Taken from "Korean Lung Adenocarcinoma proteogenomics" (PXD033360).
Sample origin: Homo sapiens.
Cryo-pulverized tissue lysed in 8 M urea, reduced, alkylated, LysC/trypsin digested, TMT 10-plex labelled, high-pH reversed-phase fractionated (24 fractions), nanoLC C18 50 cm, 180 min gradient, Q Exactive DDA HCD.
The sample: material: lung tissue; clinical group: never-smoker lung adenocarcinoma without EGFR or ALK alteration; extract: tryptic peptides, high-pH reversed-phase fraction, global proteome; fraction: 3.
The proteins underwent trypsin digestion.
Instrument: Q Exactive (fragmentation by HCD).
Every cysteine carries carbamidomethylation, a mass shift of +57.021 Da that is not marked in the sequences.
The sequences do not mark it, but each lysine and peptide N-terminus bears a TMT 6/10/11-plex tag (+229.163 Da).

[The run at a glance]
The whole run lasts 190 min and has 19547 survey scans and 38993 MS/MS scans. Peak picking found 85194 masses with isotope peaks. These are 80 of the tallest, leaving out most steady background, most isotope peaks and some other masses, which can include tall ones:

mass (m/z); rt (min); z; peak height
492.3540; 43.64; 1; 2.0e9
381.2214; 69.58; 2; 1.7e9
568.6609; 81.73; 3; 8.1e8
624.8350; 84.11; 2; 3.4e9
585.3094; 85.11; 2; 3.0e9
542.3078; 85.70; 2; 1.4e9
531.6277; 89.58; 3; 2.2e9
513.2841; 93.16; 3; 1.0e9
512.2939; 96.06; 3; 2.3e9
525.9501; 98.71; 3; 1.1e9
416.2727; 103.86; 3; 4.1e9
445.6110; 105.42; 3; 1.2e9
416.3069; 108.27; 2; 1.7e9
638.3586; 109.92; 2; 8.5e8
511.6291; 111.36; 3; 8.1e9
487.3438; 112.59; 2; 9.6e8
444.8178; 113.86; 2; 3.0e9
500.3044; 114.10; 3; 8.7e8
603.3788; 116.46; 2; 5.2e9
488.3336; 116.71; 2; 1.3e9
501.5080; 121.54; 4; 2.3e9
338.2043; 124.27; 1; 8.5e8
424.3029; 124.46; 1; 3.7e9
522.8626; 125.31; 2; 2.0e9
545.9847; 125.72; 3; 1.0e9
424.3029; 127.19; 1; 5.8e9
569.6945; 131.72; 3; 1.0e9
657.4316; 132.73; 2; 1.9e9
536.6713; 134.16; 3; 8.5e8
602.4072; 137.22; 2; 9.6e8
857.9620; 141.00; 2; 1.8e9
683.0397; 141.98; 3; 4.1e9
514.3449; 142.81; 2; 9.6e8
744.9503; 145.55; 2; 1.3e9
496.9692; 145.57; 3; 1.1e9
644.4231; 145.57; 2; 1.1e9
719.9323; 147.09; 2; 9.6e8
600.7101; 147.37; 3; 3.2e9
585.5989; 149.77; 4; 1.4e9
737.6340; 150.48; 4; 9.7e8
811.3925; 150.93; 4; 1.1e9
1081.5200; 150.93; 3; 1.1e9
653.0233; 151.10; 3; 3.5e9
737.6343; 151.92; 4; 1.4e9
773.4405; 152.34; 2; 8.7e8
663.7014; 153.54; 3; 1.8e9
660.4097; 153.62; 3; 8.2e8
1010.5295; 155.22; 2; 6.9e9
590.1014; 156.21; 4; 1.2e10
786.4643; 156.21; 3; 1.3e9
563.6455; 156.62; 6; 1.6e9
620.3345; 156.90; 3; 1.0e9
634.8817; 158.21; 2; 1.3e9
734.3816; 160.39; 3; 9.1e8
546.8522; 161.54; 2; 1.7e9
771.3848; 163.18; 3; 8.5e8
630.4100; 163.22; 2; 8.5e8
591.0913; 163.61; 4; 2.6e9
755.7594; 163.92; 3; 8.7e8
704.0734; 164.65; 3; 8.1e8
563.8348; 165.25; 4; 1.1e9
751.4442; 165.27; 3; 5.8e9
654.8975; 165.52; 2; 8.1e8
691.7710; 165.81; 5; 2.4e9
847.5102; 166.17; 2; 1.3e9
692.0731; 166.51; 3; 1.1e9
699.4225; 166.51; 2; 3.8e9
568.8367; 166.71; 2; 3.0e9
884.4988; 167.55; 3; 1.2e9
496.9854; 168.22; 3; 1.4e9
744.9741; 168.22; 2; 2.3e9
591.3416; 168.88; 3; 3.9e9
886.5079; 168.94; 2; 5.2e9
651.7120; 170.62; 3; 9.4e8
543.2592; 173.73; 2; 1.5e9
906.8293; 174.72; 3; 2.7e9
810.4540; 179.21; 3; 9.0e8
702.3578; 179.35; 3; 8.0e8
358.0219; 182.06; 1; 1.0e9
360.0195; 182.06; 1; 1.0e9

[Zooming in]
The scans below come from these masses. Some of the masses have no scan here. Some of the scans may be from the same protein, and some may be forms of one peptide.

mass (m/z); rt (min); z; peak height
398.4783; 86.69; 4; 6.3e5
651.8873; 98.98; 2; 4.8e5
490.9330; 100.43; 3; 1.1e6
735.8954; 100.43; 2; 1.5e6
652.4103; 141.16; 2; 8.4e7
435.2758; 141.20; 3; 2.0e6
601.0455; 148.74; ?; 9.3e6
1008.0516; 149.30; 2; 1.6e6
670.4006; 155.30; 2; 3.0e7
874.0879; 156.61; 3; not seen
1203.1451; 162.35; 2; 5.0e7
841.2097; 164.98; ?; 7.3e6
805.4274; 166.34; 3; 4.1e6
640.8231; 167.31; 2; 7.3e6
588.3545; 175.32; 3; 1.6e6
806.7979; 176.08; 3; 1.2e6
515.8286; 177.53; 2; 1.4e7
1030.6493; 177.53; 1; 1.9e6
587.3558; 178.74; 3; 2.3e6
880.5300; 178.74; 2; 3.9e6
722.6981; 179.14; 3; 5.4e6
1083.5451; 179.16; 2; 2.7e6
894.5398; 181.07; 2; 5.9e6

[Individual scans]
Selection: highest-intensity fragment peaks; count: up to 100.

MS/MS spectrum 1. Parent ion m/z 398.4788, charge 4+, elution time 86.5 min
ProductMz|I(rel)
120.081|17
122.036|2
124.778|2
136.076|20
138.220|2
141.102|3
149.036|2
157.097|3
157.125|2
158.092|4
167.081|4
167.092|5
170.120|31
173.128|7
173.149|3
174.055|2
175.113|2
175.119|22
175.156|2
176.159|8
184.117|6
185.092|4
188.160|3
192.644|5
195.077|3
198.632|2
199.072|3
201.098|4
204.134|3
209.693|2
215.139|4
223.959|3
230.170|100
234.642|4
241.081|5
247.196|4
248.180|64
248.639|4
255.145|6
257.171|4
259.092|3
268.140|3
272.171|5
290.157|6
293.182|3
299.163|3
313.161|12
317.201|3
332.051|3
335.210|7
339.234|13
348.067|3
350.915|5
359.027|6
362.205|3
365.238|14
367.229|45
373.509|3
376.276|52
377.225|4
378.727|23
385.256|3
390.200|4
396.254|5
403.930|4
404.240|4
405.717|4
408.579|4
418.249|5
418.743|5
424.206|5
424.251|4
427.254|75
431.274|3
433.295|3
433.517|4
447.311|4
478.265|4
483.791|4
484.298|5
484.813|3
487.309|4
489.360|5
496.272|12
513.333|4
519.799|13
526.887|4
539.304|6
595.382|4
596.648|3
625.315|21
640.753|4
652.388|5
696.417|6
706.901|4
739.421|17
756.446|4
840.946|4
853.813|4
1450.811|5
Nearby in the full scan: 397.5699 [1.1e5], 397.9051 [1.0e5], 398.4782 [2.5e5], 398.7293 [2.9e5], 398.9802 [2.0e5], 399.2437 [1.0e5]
Shortlist: {"HEELPSLQRPR": "99%"}
Fragment matches: y1-NH3 at 158.092, y1 at 175.119, b1++ at 184.117, tag ion at 230.170, b2++ at 248.639, y2-NH3 at 255.145, y2 at 272.171, b3++ at 313.161, y5++ at 335.210, a1 at 339.234, b1 at 367.229, y6++ at 378.727, y7-H2O++ at 418.249, y7-NH3++ at 418.743, y7++ at 427.254, b2-H2O at 478.265, y8++ at 483.791, b2 at 496.272, y4-NH3 at 539.304, b3 at 625.315, y5-NH3 at 652.388, y6-NH3 at 739.421, y6 at 756.446

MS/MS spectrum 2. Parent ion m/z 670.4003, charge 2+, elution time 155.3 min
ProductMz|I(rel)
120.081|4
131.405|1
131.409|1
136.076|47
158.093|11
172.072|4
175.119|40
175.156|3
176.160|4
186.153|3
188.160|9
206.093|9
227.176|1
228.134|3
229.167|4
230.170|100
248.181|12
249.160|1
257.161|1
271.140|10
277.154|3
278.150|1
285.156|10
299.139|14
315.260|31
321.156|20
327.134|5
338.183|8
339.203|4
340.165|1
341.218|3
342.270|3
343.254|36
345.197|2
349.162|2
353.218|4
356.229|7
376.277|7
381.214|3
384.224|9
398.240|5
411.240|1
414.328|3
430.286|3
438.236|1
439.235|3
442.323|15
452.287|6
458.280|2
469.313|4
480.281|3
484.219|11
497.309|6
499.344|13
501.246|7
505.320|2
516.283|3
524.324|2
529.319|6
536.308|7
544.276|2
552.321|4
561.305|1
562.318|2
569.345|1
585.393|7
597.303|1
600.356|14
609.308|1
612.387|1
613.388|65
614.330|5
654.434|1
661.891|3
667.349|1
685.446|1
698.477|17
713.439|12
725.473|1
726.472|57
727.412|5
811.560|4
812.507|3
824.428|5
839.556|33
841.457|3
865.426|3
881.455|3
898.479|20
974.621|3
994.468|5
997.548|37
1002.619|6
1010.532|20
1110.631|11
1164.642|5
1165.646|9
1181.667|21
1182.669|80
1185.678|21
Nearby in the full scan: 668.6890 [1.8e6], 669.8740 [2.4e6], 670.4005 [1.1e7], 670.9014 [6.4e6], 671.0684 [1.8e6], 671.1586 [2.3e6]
Shortlist: {"IVGNLLYYR": "99%"}
Fragment matches: immonium Y at 136.076, y1-NH3 at 158.093, int GN at 172.072, y1 at 175.119, int LL at 227.176, int NL at 228.134, tag ion at 230.170, int LY-CO at 249.160, int VGN at 271.140, int LY at 277.154, int GNL at 285.156, int YY-CO at 299.139, a1 at 315.260, y2-NH3 at 321.156, int YY at 327.134, y2 at 338.183, int NLL at 341.218, b1 at 343.254, int VGNL at 384.224, int GNLL at 398.240, a2 at 414.328, b2 at 442.323, y3-NH3 at 484.219, b3 at 499.344, y3 at 501.246, a4 at 585.393, y4-NH3 at 597.303, b4 at 613.388, y4 at 614.330, precursor-NH3++ at 661.891, a5 at 698.477, b5 at 726.472, y5 at 727.412, a6 at 811.560, y6-NH3 at 824.428, b6 at 839.556, y6 at 841.457, y7-NH3 at 881.455, y7 at 898.479, a7 at 974.621, y8 at 997.548, b7 at 1002.619

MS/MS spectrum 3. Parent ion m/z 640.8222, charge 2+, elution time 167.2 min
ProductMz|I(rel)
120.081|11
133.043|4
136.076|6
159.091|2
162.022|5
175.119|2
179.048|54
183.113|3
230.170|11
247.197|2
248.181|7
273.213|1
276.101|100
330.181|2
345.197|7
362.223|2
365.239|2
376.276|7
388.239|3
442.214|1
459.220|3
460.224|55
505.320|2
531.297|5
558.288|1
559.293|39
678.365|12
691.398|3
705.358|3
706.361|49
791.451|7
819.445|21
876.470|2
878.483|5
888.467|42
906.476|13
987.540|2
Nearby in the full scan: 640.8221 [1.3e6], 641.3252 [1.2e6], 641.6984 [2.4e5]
Shortlist: {"DDVFLSVPC": "99%"}
Fragment matches: immonium F at 120.081, immonium C(cam) at 133.043, y1 at 179.048, tag ion at 230.170, y2 at 276.101, b1 at 345.197, b2-H2O at 442.214, b2 at 460.224, a3 at 531.297, b3 at 559.293, a4 at 678.365, b4 at 706.361, a5 at 791.451, b5 at 819.445, a6 at 878.483, b6-H2O at 888.467, b6 at 906.476, b7-H2O at 987.540

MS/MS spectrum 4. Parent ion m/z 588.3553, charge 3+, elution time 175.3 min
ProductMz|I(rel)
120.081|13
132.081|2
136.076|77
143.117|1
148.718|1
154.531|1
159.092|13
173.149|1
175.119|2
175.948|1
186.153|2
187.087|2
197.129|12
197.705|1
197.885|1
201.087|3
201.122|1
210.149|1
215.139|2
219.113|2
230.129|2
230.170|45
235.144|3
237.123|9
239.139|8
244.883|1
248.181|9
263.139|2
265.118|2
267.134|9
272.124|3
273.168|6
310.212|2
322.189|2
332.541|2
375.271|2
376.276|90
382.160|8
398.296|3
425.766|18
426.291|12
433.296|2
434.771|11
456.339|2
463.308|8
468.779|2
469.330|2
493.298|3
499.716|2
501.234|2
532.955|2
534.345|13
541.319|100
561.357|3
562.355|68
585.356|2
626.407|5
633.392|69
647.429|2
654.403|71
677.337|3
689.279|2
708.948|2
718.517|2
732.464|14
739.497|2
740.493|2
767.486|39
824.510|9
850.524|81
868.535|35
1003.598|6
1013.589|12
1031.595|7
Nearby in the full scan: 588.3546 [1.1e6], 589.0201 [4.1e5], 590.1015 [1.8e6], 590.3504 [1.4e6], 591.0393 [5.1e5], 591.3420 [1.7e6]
Shortlist: {"PVDILTYVAWK": "99%"}
Fragment matches: immonium Y at 136.076, immonium W at 159.092, int LT-H2O at 197.129, int LT at 215.139, tag ion at 230.170, int YV-CO at 235.144, int TY-CO at 237.123, int YV at 263.139, int TY at 265.118, y2-NH3++ at 273.168, y1 at 376.276, a2 at 398.296, b2 at 426.291, b3 at 541.319, y2 at 562.355, a4 at 626.407, y3 at 633.392, b4 at 654.403, y4 at 732.464, b5 at 767.486, b6-H2O at 850.524, b6 at 868.535, a7 at 1003.598, b7-H2O at 1013.589, b7 at 1031.595

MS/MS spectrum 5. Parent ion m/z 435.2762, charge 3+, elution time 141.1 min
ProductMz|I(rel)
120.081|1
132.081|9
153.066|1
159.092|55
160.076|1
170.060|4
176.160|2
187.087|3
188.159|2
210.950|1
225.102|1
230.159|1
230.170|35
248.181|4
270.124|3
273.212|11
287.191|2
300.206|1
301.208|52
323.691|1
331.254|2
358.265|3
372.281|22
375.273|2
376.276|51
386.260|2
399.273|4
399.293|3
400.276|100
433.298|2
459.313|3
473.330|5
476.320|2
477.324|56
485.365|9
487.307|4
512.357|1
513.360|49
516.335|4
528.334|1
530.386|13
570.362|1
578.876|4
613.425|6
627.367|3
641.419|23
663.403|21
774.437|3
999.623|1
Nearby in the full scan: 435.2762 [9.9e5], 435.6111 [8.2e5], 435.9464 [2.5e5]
Shortlist: {"AVLQWTK": "98%"}
Fragment matches: immonium W at 159.092, y2-H2O++ at 230.159, tag ion at 230.170, a1 at 273.212, b1 at 301.208, y3-NH3++ at 323.691, y1-H2O at 358.265, a2 at 372.281, y1 at 376.276, b2 at 400.276, y2-H2O at 459.313, y2 at 477.324, a3 at 485.365, b3 at 513.360, a4 at 613.425, b4 at 641.419, y3 at 663.403, y4-NH3 at 774.437

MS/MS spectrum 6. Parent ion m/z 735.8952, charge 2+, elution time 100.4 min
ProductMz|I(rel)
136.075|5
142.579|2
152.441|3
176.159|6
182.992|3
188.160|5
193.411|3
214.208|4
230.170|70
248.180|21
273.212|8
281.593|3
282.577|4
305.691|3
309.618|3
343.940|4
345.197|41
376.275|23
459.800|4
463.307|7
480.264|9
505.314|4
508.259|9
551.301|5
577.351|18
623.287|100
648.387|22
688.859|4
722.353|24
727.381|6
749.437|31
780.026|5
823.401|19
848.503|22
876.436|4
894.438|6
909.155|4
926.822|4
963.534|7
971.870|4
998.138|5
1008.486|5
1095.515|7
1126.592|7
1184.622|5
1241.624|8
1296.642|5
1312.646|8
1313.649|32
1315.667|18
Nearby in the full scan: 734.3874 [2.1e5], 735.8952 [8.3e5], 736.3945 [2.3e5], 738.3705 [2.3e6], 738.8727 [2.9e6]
Shortlist: {"DYN[+0.9840]VTANSK": "99%"}
Fragment matches: immonium Y at 136.075, tag ion at 230.170, b1 at 345.197, y1 at 376.275, y2 at 463.307, a2 at 480.264, b2 at 508.259, y3 at 577.351, b3 at 623.287, y4 at 648.387, b4 at 722.353, precursor-NH3++ at 727.381, y5 at 749.437, b5 at 823.401, y6 at 848.503, b6-H2O at 876.436, b6 at 894.438, y7 at 963.534, b7 at 1008.486, b8 at 1095.515, y8 at 1126.592

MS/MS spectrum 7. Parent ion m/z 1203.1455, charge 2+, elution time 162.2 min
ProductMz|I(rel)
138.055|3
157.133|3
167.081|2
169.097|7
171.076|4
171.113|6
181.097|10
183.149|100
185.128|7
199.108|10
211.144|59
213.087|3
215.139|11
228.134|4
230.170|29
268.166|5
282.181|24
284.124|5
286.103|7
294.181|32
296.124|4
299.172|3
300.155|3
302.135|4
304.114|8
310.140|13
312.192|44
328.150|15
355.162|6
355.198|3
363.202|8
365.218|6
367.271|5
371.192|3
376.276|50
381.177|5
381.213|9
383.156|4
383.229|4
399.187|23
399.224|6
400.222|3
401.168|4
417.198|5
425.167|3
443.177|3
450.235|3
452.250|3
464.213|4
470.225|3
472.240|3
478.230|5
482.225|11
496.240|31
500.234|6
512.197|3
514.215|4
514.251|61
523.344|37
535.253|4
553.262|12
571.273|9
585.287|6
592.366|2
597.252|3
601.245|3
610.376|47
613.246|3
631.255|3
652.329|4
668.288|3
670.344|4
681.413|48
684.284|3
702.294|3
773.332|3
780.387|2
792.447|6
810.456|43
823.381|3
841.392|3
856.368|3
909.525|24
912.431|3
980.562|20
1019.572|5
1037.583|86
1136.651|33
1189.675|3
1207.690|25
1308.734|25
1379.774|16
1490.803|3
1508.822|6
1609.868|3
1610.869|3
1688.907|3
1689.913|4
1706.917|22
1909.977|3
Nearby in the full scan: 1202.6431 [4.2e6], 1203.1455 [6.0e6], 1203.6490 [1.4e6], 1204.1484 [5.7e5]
Shortlist: unassigned

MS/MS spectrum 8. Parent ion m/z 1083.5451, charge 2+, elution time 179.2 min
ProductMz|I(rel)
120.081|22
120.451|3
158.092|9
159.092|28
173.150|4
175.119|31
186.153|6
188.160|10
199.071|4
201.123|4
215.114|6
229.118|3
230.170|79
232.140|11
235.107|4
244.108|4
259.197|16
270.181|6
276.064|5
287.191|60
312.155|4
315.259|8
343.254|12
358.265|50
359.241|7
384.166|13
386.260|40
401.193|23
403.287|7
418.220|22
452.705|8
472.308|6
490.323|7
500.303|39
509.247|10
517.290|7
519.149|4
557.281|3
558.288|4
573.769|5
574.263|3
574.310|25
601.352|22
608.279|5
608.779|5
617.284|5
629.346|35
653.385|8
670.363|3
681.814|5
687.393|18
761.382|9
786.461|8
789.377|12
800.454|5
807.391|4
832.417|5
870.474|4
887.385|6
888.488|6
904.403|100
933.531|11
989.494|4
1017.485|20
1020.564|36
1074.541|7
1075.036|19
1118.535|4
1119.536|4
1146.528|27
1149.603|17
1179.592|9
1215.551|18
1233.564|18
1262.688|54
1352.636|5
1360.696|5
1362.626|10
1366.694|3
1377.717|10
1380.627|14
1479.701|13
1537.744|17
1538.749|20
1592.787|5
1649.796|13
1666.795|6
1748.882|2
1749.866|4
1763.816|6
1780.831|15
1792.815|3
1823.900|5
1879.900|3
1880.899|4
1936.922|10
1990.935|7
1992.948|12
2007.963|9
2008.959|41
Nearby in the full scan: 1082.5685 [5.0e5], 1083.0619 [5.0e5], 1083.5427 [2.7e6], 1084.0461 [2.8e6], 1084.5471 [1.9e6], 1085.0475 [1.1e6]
Shortlist: {"GVNECDIESFVLGVWGR": "99%"}
Fragment matches: immonium F at 120.081, y1-NH3 at 158.092, immonium W at 159.092, y1 at 175.119, int DI-CO at 201.123, y2-NH3 at 215.114, int DI at 229.118, tag ion at 230.170, y2 at 232.140, int SF at 235.107, int WG at 244.108, a1 at 259.197, int VLG at 270.181, int CD at 276.064, b1 at 287.191, a2 at 358.265, b2 at 386.260, y3-NH3 at 401.193, y3 at 418.220, a3 at 472.308, b3 at 500.303, y4 at 517.290, int NECD at 519.149, y5-NH3 at 557.281, y5 at 574.310, a4 at 601.352, b4 at 629.346, y6-NH3 at 670.363, y6 at 687.393, a5 at 761.382, y7 at 786.461, b5 at 789.377, b6-NH3 at 887.385, b6 at 904.403, y8 at 933.531, a7 at 989.494, b7 at 1017.485, y9 at 1020.564, precursor-H2O++ at 1074.541, precursor-NH3++ at 1075.036, a8 at 1118.535, a8 iso1 at 1119.536, b8 at 1146.528, y10 at 1149.603, b9-H2O at 1215.551, b9 at 1233.564, y11 at 1262.688, a10 at 1352.636, y12-NH3 at 1360.696, b10-H2O at 1362.626, y12 at 1377.717, b10 at 1380.627, b11 at 1479.701, y13 at 1537.744, y13 iso1 at 1538.749, b12 at 1592.787, b13 at 1649.796, y14 at 1666.795, b14 at 1748.882, y15-NH3 at 1763.816, y15 at 1780.831, y16 at 1879.900, y16 iso1 at 1880.899

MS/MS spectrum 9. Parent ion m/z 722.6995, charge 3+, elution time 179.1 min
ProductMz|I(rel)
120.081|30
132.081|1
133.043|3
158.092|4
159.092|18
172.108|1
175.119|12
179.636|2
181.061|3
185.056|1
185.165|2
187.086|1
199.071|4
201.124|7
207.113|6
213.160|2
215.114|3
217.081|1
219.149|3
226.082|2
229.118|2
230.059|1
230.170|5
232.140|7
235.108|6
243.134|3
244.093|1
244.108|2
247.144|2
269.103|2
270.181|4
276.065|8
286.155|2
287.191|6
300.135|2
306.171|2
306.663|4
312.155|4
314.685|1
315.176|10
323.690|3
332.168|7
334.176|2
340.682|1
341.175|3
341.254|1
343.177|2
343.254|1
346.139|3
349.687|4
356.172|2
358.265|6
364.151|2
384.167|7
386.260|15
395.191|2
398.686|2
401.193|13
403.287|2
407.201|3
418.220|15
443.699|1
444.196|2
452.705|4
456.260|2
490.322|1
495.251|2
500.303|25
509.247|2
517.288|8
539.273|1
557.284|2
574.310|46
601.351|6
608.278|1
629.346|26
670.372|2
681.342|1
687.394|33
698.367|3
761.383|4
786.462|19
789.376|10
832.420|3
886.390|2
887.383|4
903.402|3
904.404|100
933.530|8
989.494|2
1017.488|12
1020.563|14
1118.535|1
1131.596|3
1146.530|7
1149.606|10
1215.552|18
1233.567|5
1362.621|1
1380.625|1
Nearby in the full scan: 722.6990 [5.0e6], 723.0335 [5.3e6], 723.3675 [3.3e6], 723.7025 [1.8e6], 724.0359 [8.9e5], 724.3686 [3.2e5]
Same neutral mass as scan 8, in a different charge state and at about the same time. The peaks in common include that scan's y3, y4, y5, y6, y7, y8, y9 and y10.
Shortlist: {"GVNECDIESFVLGVWGR": "99%"}
Fragment matches: immonium F at 120.081, immonium C(cam) at 133.043, y1-NH3 at 158.092, immonium W at 159.092, y1 at 175.119, int VL-CO at 185.165, int ES-H2O at 199.071, int DI-CO at 201.124, int SF-CO at 207.113, int VL at 213.160, y2-NH3 at 215.114, int ES at 217.081, int FV-CO at 219.149, int NE-H2O at 226.082, int DI at 229.118, tag ion at 230.170, y2 at 232.140, int SF at 235.108, int IE at 243.134, int NE at 244.093, int WG at 244.108, int FV at 247.144, int VLG at 270.181, int CD at 276.065, int VW at 286.155, b1 at 287.191, int SFV at 334.176, int GVW at 343.177, int ESF-H2O at 346.139, a2 at 358.265, int ESF at 364.151, b2 at 386.260, y3-NH3 at 401.193, y3 at 418.220, int LGVW at 456.260, b3 at 500.303, y4 at 517.288, y5-NH3 at 557.284, y5 at 574.310, a4 at 601.351, b4 at 629.346, y6-NH3 at 670.372, y6 at 687.394, a5 at 761.383, y7 at 786.462, b5 at 789.376, b6-H2O at 886.390, b6-NH3 at 887.383, b6 at 904.404, y8 at 933.530, a7 at 989.494, b7 at 1017.488, y9 at 1020.563, a8 at 1118.535, y10-H2O at 1131.596, b8 at 1146.530, y10 at 1149.606, b9-H2O at 1215.552, b9 at 1233.567, b10-H2O at 1362.621, b10 at 1380.625

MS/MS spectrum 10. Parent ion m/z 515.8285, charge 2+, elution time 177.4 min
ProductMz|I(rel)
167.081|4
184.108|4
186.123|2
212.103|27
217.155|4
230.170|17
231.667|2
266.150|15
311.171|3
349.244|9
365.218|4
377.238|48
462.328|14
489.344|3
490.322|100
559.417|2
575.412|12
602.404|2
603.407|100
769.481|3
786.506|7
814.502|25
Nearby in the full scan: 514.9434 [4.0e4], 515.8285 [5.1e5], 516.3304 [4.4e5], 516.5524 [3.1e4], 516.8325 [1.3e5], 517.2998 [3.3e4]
Shortlist: {"FIIPNVV": "85%"}
Fragment matches: int PN-CO at 184.108, int PN at 212.103, y2 at 217.155, tag ion at 230.170, int PNV at 311.171, a1 at 349.244, b1 at 377.238, a2 at 462.328, b2 at 490.322, a3 at 575.412, b3 at 603.407, a5 at 786.506, b5 at 814.502

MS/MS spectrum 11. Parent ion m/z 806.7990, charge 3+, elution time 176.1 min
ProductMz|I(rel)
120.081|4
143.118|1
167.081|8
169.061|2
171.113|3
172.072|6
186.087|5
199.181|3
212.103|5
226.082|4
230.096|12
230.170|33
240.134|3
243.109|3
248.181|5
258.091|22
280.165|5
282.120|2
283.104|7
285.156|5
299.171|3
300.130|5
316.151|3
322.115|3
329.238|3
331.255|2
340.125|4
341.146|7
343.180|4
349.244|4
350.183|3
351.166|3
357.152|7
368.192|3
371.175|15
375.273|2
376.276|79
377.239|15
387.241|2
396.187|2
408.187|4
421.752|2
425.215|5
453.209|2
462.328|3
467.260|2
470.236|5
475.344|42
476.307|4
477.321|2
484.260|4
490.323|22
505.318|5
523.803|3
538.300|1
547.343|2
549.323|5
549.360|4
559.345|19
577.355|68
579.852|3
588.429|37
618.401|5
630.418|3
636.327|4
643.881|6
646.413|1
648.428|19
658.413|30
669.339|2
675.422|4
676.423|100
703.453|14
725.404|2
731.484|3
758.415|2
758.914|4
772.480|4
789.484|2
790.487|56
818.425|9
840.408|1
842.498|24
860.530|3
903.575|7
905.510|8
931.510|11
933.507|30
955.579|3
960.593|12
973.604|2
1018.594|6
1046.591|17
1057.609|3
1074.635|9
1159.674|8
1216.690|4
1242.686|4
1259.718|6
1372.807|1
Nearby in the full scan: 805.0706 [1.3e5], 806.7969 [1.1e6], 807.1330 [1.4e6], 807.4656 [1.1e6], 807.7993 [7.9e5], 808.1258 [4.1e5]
Shortlist: {"FLSVPCILGQNGISDLVK": "99%"}
Fragment matches: immonium F at 120.081, int LG-CO at 143.118, int LG at 171.113, int NG at 172.072, int GQ at 186.087, int PC-CO at 230.096, tag ion at 230.170, int QN at 243.109, int PC at 258.091, int NGI at 285.156, int LGQ at 299.171, int GQN at 300.130, int ISD at 316.151, a1 at 349.244, int GQNG at 357.152, int PCI at 371.175, y1 at 376.276, b1 at 377.239, a2 at 462.328, y2 at 475.344, int PCIL at 484.260, b2 at 490.323, a3 at 549.360, b3-H2O at 559.345, b3 at 577.355, y3 at 588.429, a4 at 648.428, b4-H2O at 658.413, int PCILGQ at 669.339, b4 at 676.423, y4 at 703.453, y5-H2O at 772.480, y5 at 790.487, y6 at 903.575, a6 at 905.510, b6 at 933.507, y7 at 960.593, a7 at 1018.594, b7 at 1046.591, y8-NH3 at 1057.609, y8 at 1074.635, b8 at 1159.674, b9 at 1216.690, y10-NH3 at 1242.686, y10 at 1259.718, y11 at 1372.807

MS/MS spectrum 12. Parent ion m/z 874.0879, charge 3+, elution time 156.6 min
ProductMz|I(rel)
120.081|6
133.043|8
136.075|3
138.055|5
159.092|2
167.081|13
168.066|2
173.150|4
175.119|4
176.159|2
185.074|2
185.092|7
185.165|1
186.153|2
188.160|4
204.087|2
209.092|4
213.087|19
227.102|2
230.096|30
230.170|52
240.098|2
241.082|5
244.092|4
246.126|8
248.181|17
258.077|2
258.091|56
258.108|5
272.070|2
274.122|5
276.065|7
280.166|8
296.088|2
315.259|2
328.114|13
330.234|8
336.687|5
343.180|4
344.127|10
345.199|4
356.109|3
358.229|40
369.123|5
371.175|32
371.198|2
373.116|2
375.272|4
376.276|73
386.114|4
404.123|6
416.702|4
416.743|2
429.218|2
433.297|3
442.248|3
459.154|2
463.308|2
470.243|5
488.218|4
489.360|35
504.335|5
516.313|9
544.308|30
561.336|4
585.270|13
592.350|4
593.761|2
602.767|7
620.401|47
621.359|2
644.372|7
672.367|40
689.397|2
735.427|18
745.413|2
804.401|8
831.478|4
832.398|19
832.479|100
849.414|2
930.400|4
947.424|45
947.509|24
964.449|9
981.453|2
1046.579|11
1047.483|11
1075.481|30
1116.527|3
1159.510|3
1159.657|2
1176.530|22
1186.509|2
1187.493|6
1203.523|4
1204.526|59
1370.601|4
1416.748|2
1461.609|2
Shortlist: {"QWQCDQEPCLVDPDMIK": "99%"}
Fragment matches: immonium C(cam) at 133.043, immonium W at 159.092, int DP-CO at 185.092, int EP-H2O at 209.092, int DP at 213.087, int EP at 227.102, int PC-CO at 230.096, tag ion at 230.170, int QE-H2O at 240.098, int DQ at 244.092, int CL-CO at 246.126, int PC at 258.091, int QE at 258.108, int CL at 274.122, int CD at 276.065, int DPD at 328.114, a1 at 330.234, int PDM at 344.127, b1 at 358.229, int PCL at 371.175, y1 at 376.276, int QCD at 404.123, y5++ at 416.743, int DPDM at 459.154, int PCLV at 470.243, int CLVD at 488.218, y2 at 489.360, a2 at 516.313, b2 at 544.308, int PCLVD at 585.270, y3 at 620.401, a3 at 644.372, b3 at 672.367, y4 at 735.427, a4 at 804.401, b4 at 832.398, y5 at 832.479, b5-NH3 at 930.400, b5 at 947.424, y6 at 947.509, y7 at 1046.579, a6 at 1047.483, b6 at 1075.481, y8 at 1159.657, a7 at 1176.530, b7-H2O at 1186.509, b7-NH3 at 1187.493, b7 at 1204.526, y10 at 1416.748, b9 at 1461.609

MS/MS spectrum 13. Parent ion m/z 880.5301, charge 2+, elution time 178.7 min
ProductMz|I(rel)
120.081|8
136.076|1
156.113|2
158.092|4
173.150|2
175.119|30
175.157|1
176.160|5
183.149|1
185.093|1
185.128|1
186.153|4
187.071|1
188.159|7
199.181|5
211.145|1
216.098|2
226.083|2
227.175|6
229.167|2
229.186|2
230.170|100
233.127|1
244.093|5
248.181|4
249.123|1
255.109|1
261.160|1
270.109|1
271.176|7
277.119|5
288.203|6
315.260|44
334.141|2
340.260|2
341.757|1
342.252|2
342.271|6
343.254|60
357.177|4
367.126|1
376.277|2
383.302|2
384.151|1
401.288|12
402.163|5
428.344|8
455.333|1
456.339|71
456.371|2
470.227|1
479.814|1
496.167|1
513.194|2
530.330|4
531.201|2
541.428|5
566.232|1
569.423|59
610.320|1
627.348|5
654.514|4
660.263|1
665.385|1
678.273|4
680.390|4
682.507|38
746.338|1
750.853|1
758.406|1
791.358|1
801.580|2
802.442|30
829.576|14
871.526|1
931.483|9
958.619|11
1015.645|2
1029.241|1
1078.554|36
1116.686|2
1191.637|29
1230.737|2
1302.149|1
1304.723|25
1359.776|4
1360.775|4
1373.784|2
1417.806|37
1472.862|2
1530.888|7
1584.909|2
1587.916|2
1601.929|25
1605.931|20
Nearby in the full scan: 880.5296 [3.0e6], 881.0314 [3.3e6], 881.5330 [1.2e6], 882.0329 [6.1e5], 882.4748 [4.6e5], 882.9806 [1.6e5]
Shortlist: {"ILLIFEGTNEILR": "99%"}
Fragment matches: immonium F at 120.081, y1-NH3 at 158.092, y1 at 175.119, int EG at 187.071, int LL-CO at 199.181, int TN at 216.098, int NE-H2O at 226.083, int LL at 227.175, tag ion at 230.170, int NE at 244.093, int FE-CO at 249.123, int IF at 261.160, y2-NH3 at 271.176, int FE at 277.119, y2 at 288.203, a1 at 315.260, int FEG at 334.141, int LLI at 340.260, b1 at 343.254, int NEI at 357.177, y3 at 401.288, int EGTN at 402.163, a2 at 428.344, b2 at 456.339, y4 at 530.330, a3 at 541.428, b3 at 569.423, y5-NH3 at 627.348, a4 at 654.514, b4 at 682.507, a5 at 801.580, y7 at 802.442, b5 at 829.576, precursor-H2O++ at 871.526, y8 at 931.483, b6 at 958.619, b7 at 1015.645, y9 at 1078.554, b8 at 1116.686, y10 at 1191.637, b9 at 1230.737, y11 at 1304.723, b10 at 1359.776, b10 iso1 at 1360.775, y12 at 1417.806, b11 at 1472.862

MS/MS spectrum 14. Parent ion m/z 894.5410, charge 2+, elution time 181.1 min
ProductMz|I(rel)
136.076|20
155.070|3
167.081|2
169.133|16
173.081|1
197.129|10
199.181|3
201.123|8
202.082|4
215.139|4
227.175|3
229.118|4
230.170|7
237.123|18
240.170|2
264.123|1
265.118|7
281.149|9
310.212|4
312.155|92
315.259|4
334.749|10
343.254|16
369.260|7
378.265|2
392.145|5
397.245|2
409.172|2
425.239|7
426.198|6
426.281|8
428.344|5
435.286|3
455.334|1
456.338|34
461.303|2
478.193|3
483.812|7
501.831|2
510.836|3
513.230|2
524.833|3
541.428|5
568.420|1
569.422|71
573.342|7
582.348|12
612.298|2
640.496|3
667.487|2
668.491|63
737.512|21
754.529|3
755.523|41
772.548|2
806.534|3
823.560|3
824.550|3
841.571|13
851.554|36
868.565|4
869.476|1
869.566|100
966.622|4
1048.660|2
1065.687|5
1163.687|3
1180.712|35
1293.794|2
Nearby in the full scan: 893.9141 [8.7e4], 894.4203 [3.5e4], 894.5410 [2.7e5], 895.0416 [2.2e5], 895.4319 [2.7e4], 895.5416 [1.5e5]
Shortlist: {"LLIVSNPVDILTYV": "80%", "LIIVSNPVDILTYV": "15%"}
Fragment matches for the first candidate: immonium Y at 136.076, int PV-CO at 169.133, int PV at 197.129, int LI-CO at 199.181, int DI-CO at 201.123, int SN at 202.082, int LT at 215.139, int LI at 227.175, int DI at 229.118, tag ion at 230.170, int TY-CO at 237.123, int TY at 265.118, y2 at 281.149, int PVD at 312.155, a1 at 315.259, b1 at 343.254, int PVDI at 425.239, int NPVD at 426.198, a2 at 428.344, b2 at 456.338, a3 at 541.428, b3 at 569.422, a4 at 640.496, b4 at 668.491, b5-H2O at 737.512, b5 at 755.523, a6 at 841.571, b6-H2O at 851.554, b6 at 869.566, b7 at 966.622, b8-NH3 at 1048.660, b8 at 1065.687, b9-NH3 at 1163.687, b9 at 1180.712, b10 at 1293.794

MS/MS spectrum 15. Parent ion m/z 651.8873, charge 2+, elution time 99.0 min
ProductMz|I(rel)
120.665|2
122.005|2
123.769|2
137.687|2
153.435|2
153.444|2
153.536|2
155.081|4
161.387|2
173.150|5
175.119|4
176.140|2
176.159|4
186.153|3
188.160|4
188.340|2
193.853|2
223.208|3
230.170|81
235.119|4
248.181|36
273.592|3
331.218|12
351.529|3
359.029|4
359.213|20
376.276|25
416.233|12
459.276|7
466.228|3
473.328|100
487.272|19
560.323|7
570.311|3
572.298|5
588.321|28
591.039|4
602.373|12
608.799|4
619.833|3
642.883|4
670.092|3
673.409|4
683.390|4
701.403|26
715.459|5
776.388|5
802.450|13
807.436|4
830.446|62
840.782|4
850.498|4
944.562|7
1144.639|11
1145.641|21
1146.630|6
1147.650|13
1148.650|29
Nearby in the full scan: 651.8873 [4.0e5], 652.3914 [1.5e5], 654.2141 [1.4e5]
Shortlist: {"EGATLEPK": "99%"}
Fragment matches: tag ion at 230.170, a1 at 331.218, b1 at 359.213, y1 at 376.276, b2 at 416.233, a3 at 459.276, y2 at 473.328, b3 at 487.272, a4 at 560.323, b4-H2O at 570.311, b4 at 588.321, y3 at 602.373, precursor-H2O++ at 642.883, a5 at 673.409, b5-H2O at 683.390, b5 at 701.403, y4 at 715.459, a6 at 802.450, b6 at 830.446, y7 at 944.562

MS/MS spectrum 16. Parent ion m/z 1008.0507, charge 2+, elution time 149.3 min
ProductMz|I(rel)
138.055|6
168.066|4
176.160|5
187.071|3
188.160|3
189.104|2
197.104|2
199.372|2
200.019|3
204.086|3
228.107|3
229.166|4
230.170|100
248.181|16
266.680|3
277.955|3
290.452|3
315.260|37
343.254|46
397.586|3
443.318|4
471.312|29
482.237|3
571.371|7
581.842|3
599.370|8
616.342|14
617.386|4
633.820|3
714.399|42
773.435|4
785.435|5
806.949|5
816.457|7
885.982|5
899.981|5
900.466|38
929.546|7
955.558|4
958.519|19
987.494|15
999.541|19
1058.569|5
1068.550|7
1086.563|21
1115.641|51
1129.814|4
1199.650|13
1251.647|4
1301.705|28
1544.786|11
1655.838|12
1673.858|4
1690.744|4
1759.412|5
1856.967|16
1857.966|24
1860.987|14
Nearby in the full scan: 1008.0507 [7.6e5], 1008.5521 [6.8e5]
Shortlist: {"IQQDADSVITVGRGEVV": "99%"}
Fragment matches: int DA at 187.071, tag ion at 230.170, a1 at 315.260, b1 at 343.254, a2 at 443.318, b2 at 471.312, a3 at 571.371, b3 at 599.370, y6 at 616.342, b4 at 714.399, b5 at 785.435, b13++ at 806.949, y8 at 816.457, b15++ at 899.981, b6 at 900.466, y9 at 929.546, b7 at 987.494, precursor-NH3++ at 999.541, a8 at 1058.569, b8-H2O at 1068.550, b8 at 1086.563, y11 at 1115.641, b9 at 1199.650, y13 at 1301.705, y15 at 1544.786, y16-NH3 at 1655.838

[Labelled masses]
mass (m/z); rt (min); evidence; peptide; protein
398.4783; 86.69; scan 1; HEELPSLQRPR; IQGAP2
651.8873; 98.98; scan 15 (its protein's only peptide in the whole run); EGATLEPK; TAOK2 (rests on one peptide)
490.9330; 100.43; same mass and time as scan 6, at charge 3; DYN[+0.9840]VTANSK; LDHA
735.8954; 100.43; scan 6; DYN[+0.9840]VTANSK; LDHA
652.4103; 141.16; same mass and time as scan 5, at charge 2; AVLQWTK; ERO1A
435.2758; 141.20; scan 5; AVLQWTK; ERO1A
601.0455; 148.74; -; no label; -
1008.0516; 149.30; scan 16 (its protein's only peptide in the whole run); IQQDADSVITVGRGEVV; ACBD3 (rests on one peptide)
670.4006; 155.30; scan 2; IVGNLLYYR; IQGAP2
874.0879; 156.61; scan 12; QWQCDQEPCLVDPDMIK; TINAGL1
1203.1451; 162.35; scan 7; no label; -
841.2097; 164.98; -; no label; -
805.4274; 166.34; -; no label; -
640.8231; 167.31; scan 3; DDVFLSVPC; LDHA
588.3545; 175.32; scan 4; PVDILTYVAWK; LDHA (or a close relative)
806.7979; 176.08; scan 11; FLSVPCILGQNGISDLVK; LDHA
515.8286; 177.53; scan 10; FIIPNVV; LDHA
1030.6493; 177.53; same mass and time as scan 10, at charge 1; FIIPNVV; LDHA
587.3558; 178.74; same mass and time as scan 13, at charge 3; ILLIFEGTNEILR; ACAD9
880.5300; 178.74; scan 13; ILLIFEGTNEILR; ACAD9
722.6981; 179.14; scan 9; GVNECDIESFVLGVWGR; TINAGL1
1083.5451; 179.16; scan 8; GVNECDIESFVLGVWGR; TINAGL1
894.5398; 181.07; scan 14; LLIVSNPVDILTYV (I or L uncertain); LDHA (or a close relative)

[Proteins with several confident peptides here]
- Scans 1 and 2: 2 peptides of Ras GTPase-activating-like protein IQGAP2 (IQGAP2, Q13576). These scans cover residues 3-13 and 1099-1107 of its 1575 residues.
- Scans 3, 4, 6, 10, 11 and 14: 6 peptides of L-lactate dehydrogenase A chain (LDHA, P00338). These scans cover residues 82-90, 119-125, 133-149 and 285-305 of its 332 residues. 2 of the peptides could also come from a close relative.
- Scans 8, 9 and 12: 2 peptides of Tubulointerstitial nephritis antigen-like (TINAGL1, Q9GZM7). These scans cover residues 132-148 and 442-458 of its 467 residues.